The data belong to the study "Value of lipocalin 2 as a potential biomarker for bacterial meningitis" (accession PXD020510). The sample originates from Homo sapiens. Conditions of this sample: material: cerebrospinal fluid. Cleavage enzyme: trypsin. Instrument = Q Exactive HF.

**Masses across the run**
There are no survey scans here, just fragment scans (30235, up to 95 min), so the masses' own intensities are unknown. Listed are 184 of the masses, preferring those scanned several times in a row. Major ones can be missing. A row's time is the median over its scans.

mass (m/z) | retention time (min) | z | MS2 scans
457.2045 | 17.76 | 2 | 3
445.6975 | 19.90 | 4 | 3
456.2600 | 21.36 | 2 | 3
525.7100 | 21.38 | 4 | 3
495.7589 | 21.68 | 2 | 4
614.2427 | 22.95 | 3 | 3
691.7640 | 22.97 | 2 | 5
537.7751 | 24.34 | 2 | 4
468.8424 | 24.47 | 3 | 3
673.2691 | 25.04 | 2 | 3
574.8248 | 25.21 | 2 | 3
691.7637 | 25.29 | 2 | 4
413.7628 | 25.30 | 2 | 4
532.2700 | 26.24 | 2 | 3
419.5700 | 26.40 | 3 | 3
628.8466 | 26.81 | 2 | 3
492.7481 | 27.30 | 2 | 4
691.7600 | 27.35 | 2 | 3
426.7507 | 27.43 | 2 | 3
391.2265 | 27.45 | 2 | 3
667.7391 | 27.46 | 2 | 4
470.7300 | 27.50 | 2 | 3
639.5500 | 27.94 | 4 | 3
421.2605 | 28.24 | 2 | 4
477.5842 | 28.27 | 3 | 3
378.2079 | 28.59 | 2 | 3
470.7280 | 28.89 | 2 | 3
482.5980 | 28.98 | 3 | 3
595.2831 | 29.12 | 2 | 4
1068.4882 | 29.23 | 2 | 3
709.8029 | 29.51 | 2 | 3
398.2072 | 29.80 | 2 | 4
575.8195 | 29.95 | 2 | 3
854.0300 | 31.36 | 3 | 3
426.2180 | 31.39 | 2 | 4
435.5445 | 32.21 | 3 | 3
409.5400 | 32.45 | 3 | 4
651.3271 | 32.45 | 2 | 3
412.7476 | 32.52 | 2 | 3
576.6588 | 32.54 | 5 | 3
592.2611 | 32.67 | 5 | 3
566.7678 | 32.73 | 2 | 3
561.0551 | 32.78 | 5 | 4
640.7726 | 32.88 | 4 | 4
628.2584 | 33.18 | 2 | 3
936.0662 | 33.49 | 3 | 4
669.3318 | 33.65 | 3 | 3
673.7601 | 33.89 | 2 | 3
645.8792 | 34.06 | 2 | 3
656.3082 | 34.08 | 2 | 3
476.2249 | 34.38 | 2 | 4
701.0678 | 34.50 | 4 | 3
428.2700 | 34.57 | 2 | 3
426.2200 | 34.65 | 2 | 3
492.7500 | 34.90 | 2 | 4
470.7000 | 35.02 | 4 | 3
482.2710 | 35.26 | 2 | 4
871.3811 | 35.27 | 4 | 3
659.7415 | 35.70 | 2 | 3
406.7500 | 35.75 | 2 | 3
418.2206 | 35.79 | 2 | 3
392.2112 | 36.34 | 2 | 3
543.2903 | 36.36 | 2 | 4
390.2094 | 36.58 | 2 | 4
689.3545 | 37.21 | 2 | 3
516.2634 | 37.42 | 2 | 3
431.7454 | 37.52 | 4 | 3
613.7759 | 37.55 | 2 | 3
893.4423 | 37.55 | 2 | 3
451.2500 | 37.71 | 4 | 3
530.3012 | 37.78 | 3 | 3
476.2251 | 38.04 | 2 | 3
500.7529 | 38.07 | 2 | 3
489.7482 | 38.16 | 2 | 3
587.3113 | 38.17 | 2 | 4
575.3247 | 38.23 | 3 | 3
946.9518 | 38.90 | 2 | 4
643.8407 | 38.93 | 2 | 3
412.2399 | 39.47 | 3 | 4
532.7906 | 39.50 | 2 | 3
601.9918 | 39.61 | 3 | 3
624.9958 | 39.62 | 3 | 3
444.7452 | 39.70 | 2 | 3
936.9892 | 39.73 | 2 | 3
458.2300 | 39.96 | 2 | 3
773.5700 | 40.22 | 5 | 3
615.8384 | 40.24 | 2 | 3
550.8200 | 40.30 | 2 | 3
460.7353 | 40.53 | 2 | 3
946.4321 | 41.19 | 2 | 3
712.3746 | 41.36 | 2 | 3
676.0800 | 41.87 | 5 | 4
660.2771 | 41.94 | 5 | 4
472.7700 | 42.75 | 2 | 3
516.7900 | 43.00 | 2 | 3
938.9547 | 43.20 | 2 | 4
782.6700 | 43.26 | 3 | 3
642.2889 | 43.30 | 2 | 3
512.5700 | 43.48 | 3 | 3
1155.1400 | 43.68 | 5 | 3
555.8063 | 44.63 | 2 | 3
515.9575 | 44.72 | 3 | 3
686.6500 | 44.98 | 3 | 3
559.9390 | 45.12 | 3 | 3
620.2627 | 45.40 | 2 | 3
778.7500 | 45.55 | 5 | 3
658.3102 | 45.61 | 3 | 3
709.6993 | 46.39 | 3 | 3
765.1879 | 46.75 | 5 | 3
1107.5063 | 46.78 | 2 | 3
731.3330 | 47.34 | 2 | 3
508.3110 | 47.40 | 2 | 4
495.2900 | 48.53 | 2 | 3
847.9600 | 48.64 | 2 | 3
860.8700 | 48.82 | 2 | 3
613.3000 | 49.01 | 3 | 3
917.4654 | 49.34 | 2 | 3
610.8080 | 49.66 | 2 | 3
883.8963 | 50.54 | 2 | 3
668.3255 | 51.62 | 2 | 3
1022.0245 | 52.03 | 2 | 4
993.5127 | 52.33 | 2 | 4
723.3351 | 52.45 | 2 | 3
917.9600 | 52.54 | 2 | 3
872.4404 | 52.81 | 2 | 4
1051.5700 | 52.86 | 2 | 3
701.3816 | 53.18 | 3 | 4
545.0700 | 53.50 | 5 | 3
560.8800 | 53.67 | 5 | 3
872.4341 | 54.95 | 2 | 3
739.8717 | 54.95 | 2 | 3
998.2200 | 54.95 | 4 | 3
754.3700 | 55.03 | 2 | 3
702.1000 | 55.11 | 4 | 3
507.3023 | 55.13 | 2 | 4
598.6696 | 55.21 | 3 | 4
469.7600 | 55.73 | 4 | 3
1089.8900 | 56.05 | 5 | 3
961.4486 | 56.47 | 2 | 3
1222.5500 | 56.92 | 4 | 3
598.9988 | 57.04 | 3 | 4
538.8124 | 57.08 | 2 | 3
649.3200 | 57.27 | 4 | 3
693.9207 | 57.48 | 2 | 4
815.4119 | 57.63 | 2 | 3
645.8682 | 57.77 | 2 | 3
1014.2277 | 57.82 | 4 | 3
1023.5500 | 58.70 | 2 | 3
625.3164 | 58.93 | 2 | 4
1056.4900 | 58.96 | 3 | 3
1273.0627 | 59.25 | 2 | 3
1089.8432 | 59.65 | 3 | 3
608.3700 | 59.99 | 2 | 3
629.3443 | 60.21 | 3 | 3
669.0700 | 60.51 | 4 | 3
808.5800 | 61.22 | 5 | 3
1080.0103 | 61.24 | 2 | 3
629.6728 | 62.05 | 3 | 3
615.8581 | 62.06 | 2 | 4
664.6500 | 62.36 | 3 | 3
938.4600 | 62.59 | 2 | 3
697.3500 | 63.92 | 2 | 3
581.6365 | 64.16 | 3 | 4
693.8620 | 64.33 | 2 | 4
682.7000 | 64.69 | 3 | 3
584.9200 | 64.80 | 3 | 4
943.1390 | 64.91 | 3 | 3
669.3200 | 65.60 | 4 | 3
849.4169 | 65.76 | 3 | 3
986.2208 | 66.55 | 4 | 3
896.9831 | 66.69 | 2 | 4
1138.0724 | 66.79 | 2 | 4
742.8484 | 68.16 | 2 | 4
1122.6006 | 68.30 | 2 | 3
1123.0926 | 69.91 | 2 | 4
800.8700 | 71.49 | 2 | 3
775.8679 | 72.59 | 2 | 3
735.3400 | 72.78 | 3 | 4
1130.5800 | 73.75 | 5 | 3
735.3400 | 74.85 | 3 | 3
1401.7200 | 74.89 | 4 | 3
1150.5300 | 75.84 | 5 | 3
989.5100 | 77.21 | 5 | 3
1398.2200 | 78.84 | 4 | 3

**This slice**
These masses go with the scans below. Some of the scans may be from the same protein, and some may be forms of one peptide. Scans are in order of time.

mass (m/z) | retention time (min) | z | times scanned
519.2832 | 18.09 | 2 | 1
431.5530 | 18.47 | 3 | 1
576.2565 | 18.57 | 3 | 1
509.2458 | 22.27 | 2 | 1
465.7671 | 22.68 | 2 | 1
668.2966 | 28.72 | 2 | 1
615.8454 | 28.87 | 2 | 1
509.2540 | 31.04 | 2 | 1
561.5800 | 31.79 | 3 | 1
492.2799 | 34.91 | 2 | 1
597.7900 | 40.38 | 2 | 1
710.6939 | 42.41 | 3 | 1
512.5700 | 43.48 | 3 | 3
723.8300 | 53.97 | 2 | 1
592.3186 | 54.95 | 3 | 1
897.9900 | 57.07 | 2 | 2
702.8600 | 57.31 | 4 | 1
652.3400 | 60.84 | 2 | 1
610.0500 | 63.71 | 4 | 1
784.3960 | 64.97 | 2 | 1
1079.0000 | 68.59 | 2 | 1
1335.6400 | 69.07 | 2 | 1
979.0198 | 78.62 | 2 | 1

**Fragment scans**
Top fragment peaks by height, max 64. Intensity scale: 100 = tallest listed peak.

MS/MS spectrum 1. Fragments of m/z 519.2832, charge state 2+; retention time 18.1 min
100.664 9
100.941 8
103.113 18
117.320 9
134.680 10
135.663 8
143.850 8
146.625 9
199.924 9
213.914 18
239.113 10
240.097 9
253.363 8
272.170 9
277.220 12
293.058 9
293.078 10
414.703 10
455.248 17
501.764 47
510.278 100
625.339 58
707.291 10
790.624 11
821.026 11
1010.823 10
Best hit: GARQPQQPR 0.90
From: Protein SCAI (SCAI, Q8N9R8)
Interpreted peaks: b(5) at 510.278, y(5) at 625.339, y(7)(2+) at 455.248, y(2) at 272.170

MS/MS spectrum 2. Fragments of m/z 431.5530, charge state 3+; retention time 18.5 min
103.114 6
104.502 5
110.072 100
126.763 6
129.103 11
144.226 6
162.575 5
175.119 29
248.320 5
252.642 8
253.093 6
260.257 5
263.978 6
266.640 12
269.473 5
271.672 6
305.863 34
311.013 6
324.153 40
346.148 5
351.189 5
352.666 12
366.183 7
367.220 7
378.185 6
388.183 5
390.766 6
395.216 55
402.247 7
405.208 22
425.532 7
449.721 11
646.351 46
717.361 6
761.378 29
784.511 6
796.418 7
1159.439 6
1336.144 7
Best hit: RTHHDGAITER 0.99
From: Complement factor D (CFD, P00746)
Interpreted peaks: imm H at 110.072, b(3) at 395.216, y(6) at 646.351, b(5)(2+) at 324.153, y(1) at 175.119, y(7) at 761.378, y(3) at 405.208, b(4)(2+) at 266.640, b(6)(2+) at 352.666, y(8)(2+) at 449.721, a(3) at 367.220, b(3)-NH3 at 378.185, internal-HD at 253.093, b(7)(2+) at 388.183

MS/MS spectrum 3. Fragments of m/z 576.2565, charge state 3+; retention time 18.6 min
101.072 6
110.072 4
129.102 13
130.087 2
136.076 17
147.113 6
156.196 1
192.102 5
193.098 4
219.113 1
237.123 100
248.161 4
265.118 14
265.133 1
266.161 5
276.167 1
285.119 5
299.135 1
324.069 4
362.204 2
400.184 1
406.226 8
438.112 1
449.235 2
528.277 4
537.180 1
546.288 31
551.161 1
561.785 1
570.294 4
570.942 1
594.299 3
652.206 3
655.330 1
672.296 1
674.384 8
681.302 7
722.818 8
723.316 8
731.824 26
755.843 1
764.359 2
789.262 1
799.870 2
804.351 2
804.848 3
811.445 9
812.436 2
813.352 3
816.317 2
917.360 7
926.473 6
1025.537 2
Best hit: TYTC[+119.0041]NVDHKPSNTK 0.40
From: Immunoglobulin heavy constant gamma 2 (IGHG2, P01859) (or a close relative), if the peptide is right
Interpreted peaks: a(2) at 237.123, y(5) at 546.288, y(12)(2+) at 731.824, imm Y at 136.076, b(2) at 265.118, y(1)-H2O at 129.102, y(7) at 811.445, y(7)(2+) at 406.226, y(12)-NH3(2+) at 723.316, y(12)-H2O(2+) at 722.818, y(6) at 674.384, y(11)(2+) at 681.302, y(8) at 926.473, y(1) at 147.113, internal-HK at 266.161, y(2) at 248.161, y(10)(2+) at 570.294, imm H at 110.072, internal-TC[+119.0041] at 324.069, y(5)-H2O at 528.277, y(13)-NH3(2+) at 804.848, y(13)(2+) at 813.352, y(13)-H2O(2+) at 804.351, y(1)-NH3 at 130.087, y(9) at 1025.537, y(3) at 362.204, y(4) at 449.235, y(11)-H2O(2+) at 672.296, internal-PSN at 299.135, internal-C[+119.0041]NVD at 551.161, y(10)-NH3(2+) at 561.785, y(5)-NH3(2+) at 265.133, internal-TC[+119.0041]NV at 537.180, internal-TC[+119.0041]N at 438.112, internal-PSNT at 400.184

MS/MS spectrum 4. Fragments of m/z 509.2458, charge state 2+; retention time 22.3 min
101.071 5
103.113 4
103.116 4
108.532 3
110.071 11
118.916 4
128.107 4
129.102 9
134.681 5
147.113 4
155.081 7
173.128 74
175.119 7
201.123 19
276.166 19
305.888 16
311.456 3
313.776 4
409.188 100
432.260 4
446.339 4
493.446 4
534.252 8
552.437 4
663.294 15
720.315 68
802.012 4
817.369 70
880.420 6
Best hit: TVPGEEETR 0.99
From: Interleukin-1 receptor type 2 (IL1R2, P27930)
Interpreted peaks: y(7)(2+) at 409.188, a(2) at 173.128, y(7) at 817.369, y(6) at 720.315, y(2) at 276.166, b(2) at 201.123, y(5) at 663.294, y(4) at 534.252, internal-PG at 155.081, y(1) at 175.119

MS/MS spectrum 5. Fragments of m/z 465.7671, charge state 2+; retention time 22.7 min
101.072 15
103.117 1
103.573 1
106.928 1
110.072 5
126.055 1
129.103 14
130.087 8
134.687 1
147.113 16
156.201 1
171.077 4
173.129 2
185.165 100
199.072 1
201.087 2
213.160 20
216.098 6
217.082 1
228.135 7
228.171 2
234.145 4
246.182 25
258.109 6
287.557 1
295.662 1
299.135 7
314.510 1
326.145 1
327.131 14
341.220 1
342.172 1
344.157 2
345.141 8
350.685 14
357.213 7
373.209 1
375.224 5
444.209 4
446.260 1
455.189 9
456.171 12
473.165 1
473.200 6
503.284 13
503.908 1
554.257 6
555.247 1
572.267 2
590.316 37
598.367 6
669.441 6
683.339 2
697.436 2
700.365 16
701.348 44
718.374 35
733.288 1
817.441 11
Best hit: LVQSGAEVK 0.99
From: Immunoglobulin heavy variable 1-18 (IGHV1-18, A0A0C4DH31) (or a close relative)
Interpreted peaks: a(2) at 185.165, y(7)-NH3 at 701.348, y(6) at 590.316, y(7) at 718.374, y(2) at 246.182, b(2) at 213.160, y(7)-H2O at 700.365, y(1) at 147.113, imm Q at 101.072, y(7)-H2O(2+) at 350.685, y(1)-H2O at 129.103, y(5) at 503.284, y(8) at 817.441, internal-SGAE at 345.141, y(1)-NH3 at 130.087, internal-VQ at 228.135, y(3)-H2O at 357.213, internal-QS at 216.098, internal-GAE at 258.109, y(3) at 375.224, internal-QSGA at 344.157, y(2)-H2O at 228.171, internal-AE at 201.087, y(4) at 446.260, b(3) at 341.220, y(6)(2+) at 295.662

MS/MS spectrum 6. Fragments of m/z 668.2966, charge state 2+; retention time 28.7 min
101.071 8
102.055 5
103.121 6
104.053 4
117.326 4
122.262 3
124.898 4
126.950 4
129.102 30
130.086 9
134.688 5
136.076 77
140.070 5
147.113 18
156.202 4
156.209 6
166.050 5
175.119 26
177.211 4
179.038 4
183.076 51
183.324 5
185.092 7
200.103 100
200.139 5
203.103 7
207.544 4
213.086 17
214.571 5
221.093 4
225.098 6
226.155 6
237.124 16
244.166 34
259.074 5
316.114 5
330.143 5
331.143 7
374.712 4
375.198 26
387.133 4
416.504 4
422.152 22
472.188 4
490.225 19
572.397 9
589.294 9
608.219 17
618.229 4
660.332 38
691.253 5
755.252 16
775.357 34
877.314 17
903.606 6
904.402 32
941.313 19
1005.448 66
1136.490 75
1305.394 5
Best hit: AQMTEDAVDAER 0.99
From: Complement C3 (C3, P01024)
Interpreted peaks: b(2) at 200.103, y(10) at 1136.490, y(9) at 1005.448, b(2)-NH3 at 183.076, y(6) at 660.332, y(7) at 775.357, y(8) at 904.402, y(1) at 175.119, y(3) at 375.198, y(4) at 490.225, y(5) at 589.294, imm Q at 101.071, b(3) at 331.143, internal-EDA at 316.114, imm E at 102.055, imm M at 104.053

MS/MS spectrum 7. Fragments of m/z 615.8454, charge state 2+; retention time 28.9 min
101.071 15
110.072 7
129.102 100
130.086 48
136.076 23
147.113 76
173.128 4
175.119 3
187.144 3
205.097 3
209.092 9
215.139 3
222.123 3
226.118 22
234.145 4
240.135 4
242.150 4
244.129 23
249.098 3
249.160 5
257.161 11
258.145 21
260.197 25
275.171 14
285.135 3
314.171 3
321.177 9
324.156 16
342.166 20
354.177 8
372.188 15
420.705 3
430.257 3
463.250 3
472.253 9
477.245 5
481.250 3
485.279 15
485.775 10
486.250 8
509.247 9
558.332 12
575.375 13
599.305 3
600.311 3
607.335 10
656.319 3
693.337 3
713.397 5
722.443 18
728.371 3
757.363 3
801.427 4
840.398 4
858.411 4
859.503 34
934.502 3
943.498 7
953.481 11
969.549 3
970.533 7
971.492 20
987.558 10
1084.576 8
Best hit: DKQHFTTLIK 0.99
From: Chitinase-3-like protein 1 (CHI3L1, P36222)
Interpreted peaks: y(1)-H2O at 129.102, y(1) at 147.113, y(1)-NH3 at 130.086, y(7) at 859.503, y(2) at 260.197, b(2) at 244.129, b(2)-H2O at 226.118, b(8) at 971.492, y(6) at 722.443, b(3) at 372.188, imm Q at 101.071, y(8)-H2O(2+) at 485.279, y(5) at 575.375, y(9)(2+) at 558.332, b(8)-H2O at 953.481, internal-KQ at 257.161, y(8) at 987.558, y(8)-NH3(2+) at 485.775, parent-NH3(2+) at 607.335, b(4) at 509.247, b(8)(2+) at 486.250, b(3)-H2O at 354.177, b(9) at 1084.576, imm H at 110.072, y(8)-NH3 at 970.533, a(8) at 943.498, b(8)-H2O(2+) at 477.245, b(7) at 858.411, b(7)-H2O at 840.398, internal-HF at 285.135, b(6) at 757.363, b(7)-H2O(2+) at 420.705, a(4) at 481.250, b(5) at 656.319, y(7)(2+) at 430.257, internal-TL-CO at 187.144, internal-TL at 215.139, y(8)-H2O at 969.549

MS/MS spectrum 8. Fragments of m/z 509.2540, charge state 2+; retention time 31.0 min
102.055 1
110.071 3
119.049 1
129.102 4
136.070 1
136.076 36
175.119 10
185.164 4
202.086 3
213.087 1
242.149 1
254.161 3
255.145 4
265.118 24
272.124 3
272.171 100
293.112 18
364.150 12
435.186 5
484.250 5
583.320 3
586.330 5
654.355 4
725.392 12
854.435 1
Best hit: YEAAVPDPR 0.99
From: Beta-1,4-glucuronyltransferase 1 (B4GAT1, O43505)
Interpreted peaks: y(2) at 272.171, imm Y at 136.076, a(2) at 265.118, b(2) at 293.112, b(3) at 364.150, y(7) at 725.392, y(1) at 175.119, b(4) at 435.186, y(4) at 484.250, y(6) at 654.355, y(2)-NH3 at 255.145, internal-EAA at 272.124, y(5) at 583.320, y(2)-H2O at 254.161, imm E at 102.055, y(8) at 854.435, internal-PD at 213.087, internal-AAV at 242.149

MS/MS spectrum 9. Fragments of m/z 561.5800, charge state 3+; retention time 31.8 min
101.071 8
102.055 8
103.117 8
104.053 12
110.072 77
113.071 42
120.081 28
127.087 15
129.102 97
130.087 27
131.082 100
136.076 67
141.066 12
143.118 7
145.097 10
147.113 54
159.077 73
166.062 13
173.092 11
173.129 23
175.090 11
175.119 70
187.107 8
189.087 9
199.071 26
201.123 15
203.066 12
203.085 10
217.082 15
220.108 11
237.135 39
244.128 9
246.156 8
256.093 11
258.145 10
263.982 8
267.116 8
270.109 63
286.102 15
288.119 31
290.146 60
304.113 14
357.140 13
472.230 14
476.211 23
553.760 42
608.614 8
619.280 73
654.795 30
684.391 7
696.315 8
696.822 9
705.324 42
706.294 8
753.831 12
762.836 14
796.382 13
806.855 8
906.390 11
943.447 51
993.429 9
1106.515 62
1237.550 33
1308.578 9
Best hit: TGESAEFVCKRGY[+79.9663]R 0.60
From: Complement factor H-related protein 1 (CFHR1, Q03591), if the peptide is right
Interpreted peaks: a(2) at 131.082, b(2) at 159.077, y(9)(2+) at 619.280, y(1) at 175.119, imm Y at 136.076, b(3)-H2O at 270.109, y(9) at 1237.550, b(3) at 288.119, y(10)(2+) at 654.795, imm F at 120.081, y(12)(2+) at 762.836, b(4)-H2O at 357.140, y(12)-H2O(2+) at 753.831, b(2)-H2O at 141.066, y(10) at 1308.578, imm E at 102.055

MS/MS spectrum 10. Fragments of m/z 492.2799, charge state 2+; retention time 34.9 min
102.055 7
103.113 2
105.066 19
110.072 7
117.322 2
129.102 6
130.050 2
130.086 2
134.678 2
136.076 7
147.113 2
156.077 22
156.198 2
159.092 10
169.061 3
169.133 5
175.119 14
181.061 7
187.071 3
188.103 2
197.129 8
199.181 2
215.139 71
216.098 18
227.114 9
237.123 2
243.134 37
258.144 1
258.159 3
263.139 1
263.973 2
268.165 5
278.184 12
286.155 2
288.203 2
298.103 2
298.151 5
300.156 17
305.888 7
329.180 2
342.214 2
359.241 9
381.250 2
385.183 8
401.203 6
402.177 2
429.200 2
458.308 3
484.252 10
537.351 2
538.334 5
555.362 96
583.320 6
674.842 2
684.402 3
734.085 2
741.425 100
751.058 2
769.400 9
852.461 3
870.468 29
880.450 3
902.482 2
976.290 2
Best hit: LEGEPVALR 0.99
From: Interleukin-1 receptor type 2 (IL1R2, P27930)
Interpreted peaks: y(7) at 741.425, y(5) at 555.362, a(2) at 215.139, b(2) at 243.134, y(8) at 870.468, b(3) at 300.156, y(1) at 175.119, y(5)(2+) at 278.184, y(3) at 359.241, internal-PV at 197.129, imm E at 102.055, a(4) at 401.203, internal-PV-CO at 169.133, internal-PVA at 268.165, y(5)-NH3 at 538.334, y(6) at 684.402, y(8)-H2O at 852.461, y(4) at 458.308, internal-EG-H2O at 169.061, internal-EG at 187.071, internal-PVAL at 381.250, b(4) at 429.200, y(2) at 288.203, y(3)-NH3 at 342.214

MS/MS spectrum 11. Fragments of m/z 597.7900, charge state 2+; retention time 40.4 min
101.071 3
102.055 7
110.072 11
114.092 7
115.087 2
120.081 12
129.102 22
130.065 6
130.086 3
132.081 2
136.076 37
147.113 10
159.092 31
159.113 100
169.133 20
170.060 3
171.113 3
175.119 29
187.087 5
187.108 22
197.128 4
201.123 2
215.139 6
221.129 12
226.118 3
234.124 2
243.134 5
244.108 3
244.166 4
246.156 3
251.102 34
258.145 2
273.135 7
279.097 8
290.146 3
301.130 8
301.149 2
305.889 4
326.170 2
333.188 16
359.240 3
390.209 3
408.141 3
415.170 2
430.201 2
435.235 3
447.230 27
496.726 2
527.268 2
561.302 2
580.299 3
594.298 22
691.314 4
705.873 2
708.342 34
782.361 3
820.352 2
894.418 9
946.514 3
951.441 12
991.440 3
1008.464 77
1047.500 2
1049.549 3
Best hit: SVGGWNFGSQR 0.99
From: Chitinase-3-like protein 1 (CHI3L1, P36222)
Interpreted peaks: a(2) at 159.113, y(9) at 1008.464, y(6) at 708.342, imm W at 159.092, y(1) at 175.119, y(4) at 447.230, y(5) at 594.298, b(2) at 187.108, y(8) at 951.441, imm F at 120.081, y(7) at 894.418, internal-WN at 301.130, internal-WN-CO at 273.135, y(6)-NH3 at 691.314, y(9)-NH3 at 991.440, imm Q at 101.071, b(3)-H2O at 226.118, internal-GW at 244.108, y(3) at 390.209, b(4) at 301.149, internal-GGWN at 415.170, y(4)-NH3 at 430.201

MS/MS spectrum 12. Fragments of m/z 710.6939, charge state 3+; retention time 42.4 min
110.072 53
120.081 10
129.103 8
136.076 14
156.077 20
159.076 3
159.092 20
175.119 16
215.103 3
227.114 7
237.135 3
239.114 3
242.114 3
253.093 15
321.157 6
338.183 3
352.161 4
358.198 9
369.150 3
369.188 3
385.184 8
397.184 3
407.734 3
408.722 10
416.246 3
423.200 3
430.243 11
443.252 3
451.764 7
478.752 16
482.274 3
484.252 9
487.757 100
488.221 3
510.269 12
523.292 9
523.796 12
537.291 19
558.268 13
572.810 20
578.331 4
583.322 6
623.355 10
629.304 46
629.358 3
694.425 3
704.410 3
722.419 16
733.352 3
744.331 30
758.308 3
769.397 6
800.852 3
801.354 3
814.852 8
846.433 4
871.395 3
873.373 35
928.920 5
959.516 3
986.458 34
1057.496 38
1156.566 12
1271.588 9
Best hit: GTTHLLVHDVALEDAGYYR 0.99
From: Interleukin-1 receptor type 2 (IL1R2, P27930)
Interpreted peaks: b(9)(2+) at 487.757, imm H at 110.072, y(5) at 629.304, y(9) at 1057.496, y(7) at 873.373, y(8) at 986.458, y(6) at 744.331, b(11)(2+) at 572.810, b(10)(2+) at 537.291, b(9)-H2O(2+) at 478.752, b(7) at 722.419, y(1) at 175.119, internal-HD at 253.093, imm Y at 136.076, y(4) at 558.268, y(10) at 1156.566, b(5) at 510.269, b(8)(2+) at 430.243, b(6) at 623.355, y(11) at 1271.588, y(2)-NH3 at 321.157, internal-VHD at 352.161, a(7) at 694.425, a(4) at 369.188, internal-VH at 237.135, a(5) at 482.274, internal-HDVA at 423.200, internal-TH at 239.114, b(4) at 397.184, b(7)-H2O at 704.410, internal-DV at 215.103, b(12)(2+) at 629.358, b(3)-H2O at 242.114, y(2) at 338.183, b(2) at 159.076

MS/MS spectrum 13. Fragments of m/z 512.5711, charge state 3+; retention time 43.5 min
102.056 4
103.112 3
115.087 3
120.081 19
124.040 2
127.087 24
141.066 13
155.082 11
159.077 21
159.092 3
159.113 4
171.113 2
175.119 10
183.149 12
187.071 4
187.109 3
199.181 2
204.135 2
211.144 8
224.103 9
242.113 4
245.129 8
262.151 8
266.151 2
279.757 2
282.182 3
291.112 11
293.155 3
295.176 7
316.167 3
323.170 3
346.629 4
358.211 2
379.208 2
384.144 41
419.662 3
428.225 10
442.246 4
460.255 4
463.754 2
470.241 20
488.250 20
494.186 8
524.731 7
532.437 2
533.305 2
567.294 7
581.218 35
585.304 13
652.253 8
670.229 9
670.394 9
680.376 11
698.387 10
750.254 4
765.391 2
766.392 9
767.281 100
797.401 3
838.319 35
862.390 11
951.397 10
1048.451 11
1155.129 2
Best hit: GPSVFPLAPC[+305.0682]SR 0.40
From: Immunoglobulin heavy constant gamma 2 (IGHG2, P01859) (or a close relative), if the peptide is right
Interpreted peaks: y(4) at 767.281, y(4)(2+) at 384.144, y(5) at 838.319, a(2) at 127.087, b(5) at 488.250, b(5)-H2O at 470.241, imm F at 120.081, b(6) at 585.304, internal-PL-CO at 183.149, b(7)-H2O at 680.376, b(2) at 155.082, y(7) at 1048.451, y(6) at 951.397, y(1) at 175.119, b(7) at 698.387, y(3) at 670.229, a(7) at 670.394, b(3)-H2O at 224.103, internal-PL at 211.144, y(2) at 262.151, internal-FP at 245.129, y(7)(2+) at 524.731, b(6)-H2O at 567.294, a(5) at 460.255, y(4)-NH3 at 750.254, b(3) at 242.113, internal-SV-CO at 159.113, b(4)-H2O at 323.170, internal-PLA at 282.182, internal-SV at 187.109, y(5)(2+) at 419.662, internal-FPL at 358.211

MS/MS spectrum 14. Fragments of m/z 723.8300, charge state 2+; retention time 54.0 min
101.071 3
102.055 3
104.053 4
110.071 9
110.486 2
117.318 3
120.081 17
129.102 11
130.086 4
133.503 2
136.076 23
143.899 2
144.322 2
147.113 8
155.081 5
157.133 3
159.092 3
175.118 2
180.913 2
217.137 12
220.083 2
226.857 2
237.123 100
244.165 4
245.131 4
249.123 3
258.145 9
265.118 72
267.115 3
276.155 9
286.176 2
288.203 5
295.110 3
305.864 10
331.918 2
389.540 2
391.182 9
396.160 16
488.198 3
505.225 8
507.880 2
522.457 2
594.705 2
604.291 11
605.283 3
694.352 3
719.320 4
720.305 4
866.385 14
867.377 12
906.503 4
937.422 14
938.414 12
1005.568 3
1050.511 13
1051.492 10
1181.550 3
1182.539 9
Best hit: TYMLAFDVNDEK isolated at M+1 0.80
From: Alpha-1-acid glycoprotein 1 (ORM1, P02763), if the peptide is right
Interpreted peaks: a(2) at 237.123, b(2) at 265.118, imm Y at 136.076, imm F at 120.081, b(3) at 396.160, y(8) at 937.422, y(7) at 866.385, y(9) at 1050.511, internal-ML-CO at 217.137, y(5) at 604.291, y(1)-H2O at 129.102, y(2) at 276.155, y(2)-H2O at 258.145, y(3) at 391.182, y(4) at 505.225, y(1) at 147.113, y(1)-NH3 at 130.086, imm M at 104.053, y(6) at 719.320, internal-ML at 245.131, internal-YM at 295.110, imm E at 102.055, y(4)-NH3 at 488.198, internal-YM-CO at 267.115, y(10) at 1181.550

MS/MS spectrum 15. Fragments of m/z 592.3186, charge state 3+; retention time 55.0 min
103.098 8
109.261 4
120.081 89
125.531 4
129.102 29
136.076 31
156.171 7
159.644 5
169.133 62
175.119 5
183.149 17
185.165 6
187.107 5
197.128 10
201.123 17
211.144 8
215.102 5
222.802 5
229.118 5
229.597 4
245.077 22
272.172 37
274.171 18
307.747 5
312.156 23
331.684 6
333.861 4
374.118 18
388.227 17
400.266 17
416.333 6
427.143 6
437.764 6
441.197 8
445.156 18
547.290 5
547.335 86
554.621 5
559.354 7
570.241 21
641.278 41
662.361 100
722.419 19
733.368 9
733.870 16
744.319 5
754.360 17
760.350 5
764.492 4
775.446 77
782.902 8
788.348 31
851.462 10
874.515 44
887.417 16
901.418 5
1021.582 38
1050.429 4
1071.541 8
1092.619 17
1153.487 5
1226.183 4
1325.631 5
Best hit: IPVDEEAFVIDFKPR 0.99
From: Peptidyl-glycine alpha-amidating monooxygenase (PAM, P19021)
Interpreted peaks: y(5) at 662.361, imm F at 120.081, y(4) at 547.335, y(6) at 775.446, internal-PV-CO at 169.133, y(7) at 874.515, internal-PVDEEA at 641.278, y(8) at 1021.582, y(2) at 272.172, internal-PVD at 312.156, internal-DE at 245.077, internal-PVDEE at 570.241, internal-DEE at 374.118, internal-DEEA at 445.156, y(4)(2+) at 274.171, y(6)(2+) at 388.227, y(9) at 1092.619, a(2) at 183.149, internal-ID-CO at 201.123, b(7) at 754.360, y(3) at 400.266, y(12)(2+) iso1 at 733.870, internal-PV at 197.128, y(12)(2+) at 733.368, y(13)(2+) at 782.902, b(2) at 211.144, internal-PVDE at 441.197, y(7)(2+) at 437.764, y(5)(2+) at 331.684, internal-ID at 229.118, internal-VD-CO at 187.107, y(1) at 175.119, internal-VD at 215.102, y(14)(3+) at 554.621

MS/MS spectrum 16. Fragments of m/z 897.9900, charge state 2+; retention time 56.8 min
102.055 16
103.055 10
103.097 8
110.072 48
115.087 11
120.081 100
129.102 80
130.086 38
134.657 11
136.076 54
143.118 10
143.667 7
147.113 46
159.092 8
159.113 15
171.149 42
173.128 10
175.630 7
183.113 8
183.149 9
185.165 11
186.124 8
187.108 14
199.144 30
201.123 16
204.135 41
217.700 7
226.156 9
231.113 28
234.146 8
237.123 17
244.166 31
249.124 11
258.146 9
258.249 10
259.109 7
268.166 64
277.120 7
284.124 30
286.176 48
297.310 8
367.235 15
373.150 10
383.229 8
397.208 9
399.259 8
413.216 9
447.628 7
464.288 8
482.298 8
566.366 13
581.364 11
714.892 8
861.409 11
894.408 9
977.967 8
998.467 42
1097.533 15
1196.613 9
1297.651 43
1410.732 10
Best hit: VVSVLTVVHQDWLN[Deamidated]GK 0.98
From: Immunoglobulin heavy constant gamma 2 (IGHG2, P01859)
Interpreted peaks: y(1)-H2O at 129.102, b(3)-H2O at 268.166, b(3) at 286.176, imm H at 110.072, y(1) at 147.113, y(11) at 1297.651, y(8) at 998.467, a(2) at 171.149, y(2) at 204.135, y(1)-NH3 at 130.086, b(2) at 199.144, internal-TV at 201.123, b(4)-H2O at 367.235, y(9) at 1097.533, y(2)-NH3 at 187.108, y(7) at 861.409, b(6)-H2O at 581.364, internal-TV-CO at 173.128, y(12) at 1410.732, y(10) at 1196.613, imm W at 159.092, y(2)-H2O at 186.124, internal-TV-H2O at 183.113, internal-VSVL at 399.259

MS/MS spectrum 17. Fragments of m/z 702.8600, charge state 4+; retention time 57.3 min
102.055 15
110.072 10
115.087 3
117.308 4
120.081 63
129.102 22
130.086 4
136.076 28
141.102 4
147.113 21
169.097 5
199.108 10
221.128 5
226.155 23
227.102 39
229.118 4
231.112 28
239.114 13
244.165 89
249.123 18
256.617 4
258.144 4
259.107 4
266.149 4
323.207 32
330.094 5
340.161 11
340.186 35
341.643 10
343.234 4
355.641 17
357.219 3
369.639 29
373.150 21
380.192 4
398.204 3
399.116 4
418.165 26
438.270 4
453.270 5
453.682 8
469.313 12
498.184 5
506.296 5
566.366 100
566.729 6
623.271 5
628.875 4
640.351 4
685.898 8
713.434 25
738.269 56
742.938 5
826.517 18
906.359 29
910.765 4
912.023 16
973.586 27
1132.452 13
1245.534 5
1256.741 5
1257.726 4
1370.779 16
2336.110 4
Best hit: KCCVECPPCPAPPVAGPSVFLFPPKPK 0.90
From: Immunoglobulin heavy constant gamma 2 (IGHG2, P01859)
Interpreted peaks: y(5) at 566.366, y(2) at 244.165, imm F at 120.081, internal-PPK at 323.207, y(8) at 973.586, y(6) at 713.434, y(2)-H2O at 226.155, y(1)-H2O at 129.102, y(1) at 147.113, y(7) at 826.517, imm E at 102.055, y(4) at 469.313, y(11) at 1256.741, internal-PAP at 266.149, y(1)-NH3 at 130.086, y(11)(2+) at 628.875, y(6)(2+) at 357.219

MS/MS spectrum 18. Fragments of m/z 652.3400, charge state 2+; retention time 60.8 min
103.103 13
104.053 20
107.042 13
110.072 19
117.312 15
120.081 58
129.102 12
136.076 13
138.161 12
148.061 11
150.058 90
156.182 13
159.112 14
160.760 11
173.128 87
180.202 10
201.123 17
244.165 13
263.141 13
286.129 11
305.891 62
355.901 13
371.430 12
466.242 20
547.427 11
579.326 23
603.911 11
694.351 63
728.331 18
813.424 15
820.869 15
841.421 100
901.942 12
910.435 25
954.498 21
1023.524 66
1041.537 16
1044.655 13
Best hit: ISQHLDFISIM 0.99
From: Chitinase-3-like protein 1 (CHI3L1, P36222)
Interpreted peaks: b(7) at 841.421, y(1) at 150.058, a(2) at 173.128, b(9)-H2O at 1023.524, b(6) at 694.351, imm F at 120.081, b(5) at 579.326, b(8) at 954.498, b(4) at 466.242, imm M at 104.053, imm H at 110.072, b(2) at 201.123, b(9) at 1041.537, a(7) at 813.424, y(2) at 263.141

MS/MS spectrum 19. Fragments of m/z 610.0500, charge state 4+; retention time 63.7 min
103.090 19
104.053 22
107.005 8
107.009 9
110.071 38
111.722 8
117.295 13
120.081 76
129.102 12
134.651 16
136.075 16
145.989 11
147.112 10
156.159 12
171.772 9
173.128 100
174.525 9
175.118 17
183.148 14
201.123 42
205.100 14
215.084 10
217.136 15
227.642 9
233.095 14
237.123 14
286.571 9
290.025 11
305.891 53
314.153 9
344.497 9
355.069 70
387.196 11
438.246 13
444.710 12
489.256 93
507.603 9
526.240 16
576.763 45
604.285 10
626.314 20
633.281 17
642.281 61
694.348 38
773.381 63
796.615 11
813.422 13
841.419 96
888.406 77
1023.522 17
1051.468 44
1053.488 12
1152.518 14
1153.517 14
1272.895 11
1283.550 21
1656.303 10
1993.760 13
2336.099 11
Relative to scan 18, the neutral mass is about 1133.51 Da heavier. Recurring here: that scan's b(2), b(6) and b(7). Shifted by that mass: that scan's y(1) to 1283.550 (y(10) here).
Best hit: ISQHLDFISIMTYDFHGAWR 0.99
From: Chitinase-3-like protein 1 (CHI3L1, P36222)
Interpreted peaks: a(2) at 173.128, b(7) at 841.419, y(4) at 489.256, y(7) at 888.406, imm F at 120.081, y(6) at 773.381, y(10)(2+) at 642.281, y(9)(2+) at 576.763, y(8) at 1051.468, b(2) at 201.123, imm H at 110.071, b(6) at 694.348, imm M at 104.053, y(10) at 1283.550, y(5) at 626.314, b(9)-H2O at 1023.522, y(1) at 175.118, y(10)-H2O(2+) at 633.281, y(8)(2+) at 526.240, imm Y at 136.075, internal-MT-CO at 205.100, internal-MT at 233.095, y(9) iso1 at 1153.517, y(9) at 1152.518, a(7) at 813.422, y(7)(2+) at 444.710, y(6)(2+) at 387.196, internal-MT-H2O at 215.084

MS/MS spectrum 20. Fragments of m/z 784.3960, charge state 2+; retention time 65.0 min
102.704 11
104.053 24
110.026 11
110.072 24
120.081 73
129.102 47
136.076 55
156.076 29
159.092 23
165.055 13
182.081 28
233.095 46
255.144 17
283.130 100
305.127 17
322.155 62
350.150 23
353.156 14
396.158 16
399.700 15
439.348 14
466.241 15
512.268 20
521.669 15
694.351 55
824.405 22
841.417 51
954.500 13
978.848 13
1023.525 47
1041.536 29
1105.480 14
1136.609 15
Against scan 18, the neutral mass is about 264.11 Da heavier. The peaks in common include scan 18's b(4), b(6), b(7), b(8) and b(9).
Best hit: ISQHLDFISIMTY 0.99
From: Chitinase-3-like protein 1 (CHI3L1, P36222)
Interpreted peaks: y(2) at 283.130, imm F at 120.081, imm Y at 136.076, b(6) at 694.351, b(7) at 841.417, b(9)-H2O at 1023.525, internal-MT at 233.095, b(9) at 1041.536, y(1) at 182.081, imm M at 104.053, imm H at 110.072, b(9)-H2O(2+) at 512.268, y(3)-H2O at 396.158, b(4) at 466.241, b(10)-H2O at 1136.609, internal-SQH at 353.156, b(8) at 954.500

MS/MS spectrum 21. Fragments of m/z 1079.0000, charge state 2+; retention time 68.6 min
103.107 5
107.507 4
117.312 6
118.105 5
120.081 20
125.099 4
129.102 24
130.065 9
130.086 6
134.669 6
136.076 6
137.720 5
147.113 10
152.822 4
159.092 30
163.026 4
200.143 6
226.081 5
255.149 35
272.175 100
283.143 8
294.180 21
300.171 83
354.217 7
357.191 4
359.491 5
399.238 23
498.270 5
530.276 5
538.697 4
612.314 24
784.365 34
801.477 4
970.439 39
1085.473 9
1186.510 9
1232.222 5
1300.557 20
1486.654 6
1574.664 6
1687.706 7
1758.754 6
Best hit: WLVANSWNTDWGDNGFFK 0.99
From: Cathepsin B (CTSB, P07858)
Interpreted peaks: a(2) at 272.175, b(2) at 300.171, y(8) at 970.439, y(7) at 784.365, imm W at 159.092, y(5) at 612.314, y(1)-H2O at 129.102, b(3) at 399.238, y(2) at 294.180, imm F at 120.081, y(11) at 1300.557, y(1) at 147.113, y(10) at 1186.510, y(9) at 1085.473, y(14) at 1687.706, y(15) at 1758.754, y(1)-NH3 at 130.086, y(4) at 498.270

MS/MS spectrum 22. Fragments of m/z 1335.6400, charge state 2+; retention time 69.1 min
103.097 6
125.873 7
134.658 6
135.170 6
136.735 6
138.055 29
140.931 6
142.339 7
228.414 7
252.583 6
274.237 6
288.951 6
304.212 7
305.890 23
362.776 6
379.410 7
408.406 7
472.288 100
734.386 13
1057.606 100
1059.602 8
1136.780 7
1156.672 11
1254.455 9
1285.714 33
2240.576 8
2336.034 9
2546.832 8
Best hit: QEYSENNENYIEVPLIFDPVTR isolated at M+1 0.40 or QEYSENN[Deamidated]ENYIEVPLIFDPVTR 0.05 or QEYSEN[Deamidated]NENYIEVPLIFDPVTR 0.05
Either deamidation, or the instrument picked a heavier isotope.
From: Interleukin-1 receptor type 2 (IL1R2, P27930), if the peptide is right
Interpreted peaks for the first candidate: y(4) at 472.288, y(9) at 1057.606, y(11) at 1285.714, y(6) at 734.386, y(10) at 1156.672, b(10)-NH3 at 1254.455

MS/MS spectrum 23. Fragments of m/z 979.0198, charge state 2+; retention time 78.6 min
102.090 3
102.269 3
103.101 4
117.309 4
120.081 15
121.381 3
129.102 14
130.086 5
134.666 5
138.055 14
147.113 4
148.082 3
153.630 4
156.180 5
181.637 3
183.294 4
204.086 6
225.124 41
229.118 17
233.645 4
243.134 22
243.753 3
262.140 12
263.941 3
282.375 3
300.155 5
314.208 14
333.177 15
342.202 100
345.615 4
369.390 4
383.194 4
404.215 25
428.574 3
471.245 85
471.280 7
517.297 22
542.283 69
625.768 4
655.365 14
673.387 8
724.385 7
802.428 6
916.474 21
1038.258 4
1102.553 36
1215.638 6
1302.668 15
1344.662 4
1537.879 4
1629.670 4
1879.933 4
Best hit: [Acetyl]-SLVEAISLWNEGVLAADK 0.99
From: Neutrophil cytosol factor 2 (NCF2, P19878)
Interpreted peaks: b(3) at 342.202, b(4) at 471.245, b(5) at 542.283, b(2)-H2O at 225.124, y(10) at 1102.553, y(4) at 404.215, b(2) at 243.134, y(5) at 517.297, y(9) at 916.474, internal-VE at 229.118, y(3) at 333.177, y(12) at 1302.668, a(3) at 314.208, b(6) at 655.365, y(1)-H2O at 129.102, y(2) at 262.140, y(7) at 673.387, b(7)-H2O at 724.385, y(11) at 1215.638, y(8) at 802.428, internal-VEA at 300.155, y(1)-NH3 at 130.086, y(1) at 147.113

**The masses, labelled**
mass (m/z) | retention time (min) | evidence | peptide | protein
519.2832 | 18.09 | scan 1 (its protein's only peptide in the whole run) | GARQPQQPR | SCAI (rests on one peptide)
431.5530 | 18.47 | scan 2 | RTHHDGAITER | CFD
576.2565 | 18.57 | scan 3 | TYTC[+119.0041]NVDHKPSNTK (only a guess) | IGHG2 (or a close relative), if the peptide is right
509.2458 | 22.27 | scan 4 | TVPGEEETR | IL1R2
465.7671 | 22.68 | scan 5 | LVQSGAEVK | IGHV1-18 (or a close relative)
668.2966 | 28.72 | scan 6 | AQMTEDAVDAER | C3
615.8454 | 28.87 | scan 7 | DKQHFTTLIK | CHI3L1
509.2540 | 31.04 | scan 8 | YEAAVPDPR | B4GAT1
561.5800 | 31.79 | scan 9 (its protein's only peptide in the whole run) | TGESAEFVCKRGY[+79.9663]R (uncertain) | CFHR1, if the peptide is right (rests on one peptide)
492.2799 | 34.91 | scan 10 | LEGEPVALR | IL1R2
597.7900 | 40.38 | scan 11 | SVGGWNFGSQR | CHI3L1
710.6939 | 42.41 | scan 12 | GTTHLLVHDVALEDAGYYR | IL1R2
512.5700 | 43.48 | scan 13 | GPSVFPLAPC[+305.0682]SR (only a guess) | IGHG2 (or a close relative), if the peptide is right
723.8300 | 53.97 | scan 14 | TYMLAFDVNDEK isolated at M+1 (uncertain) | ORM1, if the peptide is right
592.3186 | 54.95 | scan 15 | IPVDEEAFVIDFKPR | PAM
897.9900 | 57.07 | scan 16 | VVSVLTVVHQDWLN[Deamidated]GK | IGHG2
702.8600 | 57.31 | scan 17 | KCCVECPPCPAPPVAGPSVFLFPPKPK | IGHG2
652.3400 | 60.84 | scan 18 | ISQHLDFISIM | CHI3L1
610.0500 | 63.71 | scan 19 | ISQHLDFISIMTYDFHGAWR | CHI3L1
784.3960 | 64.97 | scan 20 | ISQHLDFISIMTY | CHI3L1
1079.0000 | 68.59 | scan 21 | WLVANSWNTDWGDNGFFK | CTSB
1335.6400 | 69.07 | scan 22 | QEYSENNENYIEVPLIFDPVTR isolated at M+1 (only a guess) | IL1R2, if the peptide is right
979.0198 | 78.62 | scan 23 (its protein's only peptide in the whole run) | [Acetyl]-SLVEAISLWNEGVLAADK | NCF2 (rests on one peptide)

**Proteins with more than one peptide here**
- Scans 4, 10 and 12: 3 peptides of Interleukin-1 receptor type 2 (IL1R2, P27930). These scans cover residues 41-49, 77-85 and 188-206 of its 398 residues. Scan 22 may belong here too.
- Scans 7, 11, 18, 19 and 20: 5 peptides of Chitinase-3-like protein 1 (CHI3L1, P36222). These scans cover residues 95-105, 146-155 and 194-213 of its 383 residues.
- Scans 16 and 17: 2 peptides of Immunoglobulin heavy constant gamma 2 (IGHG2, P01859). These scans cover residues 101-127 and 181-196 of its 395 residues. Scans 3 and 13 may belong here too.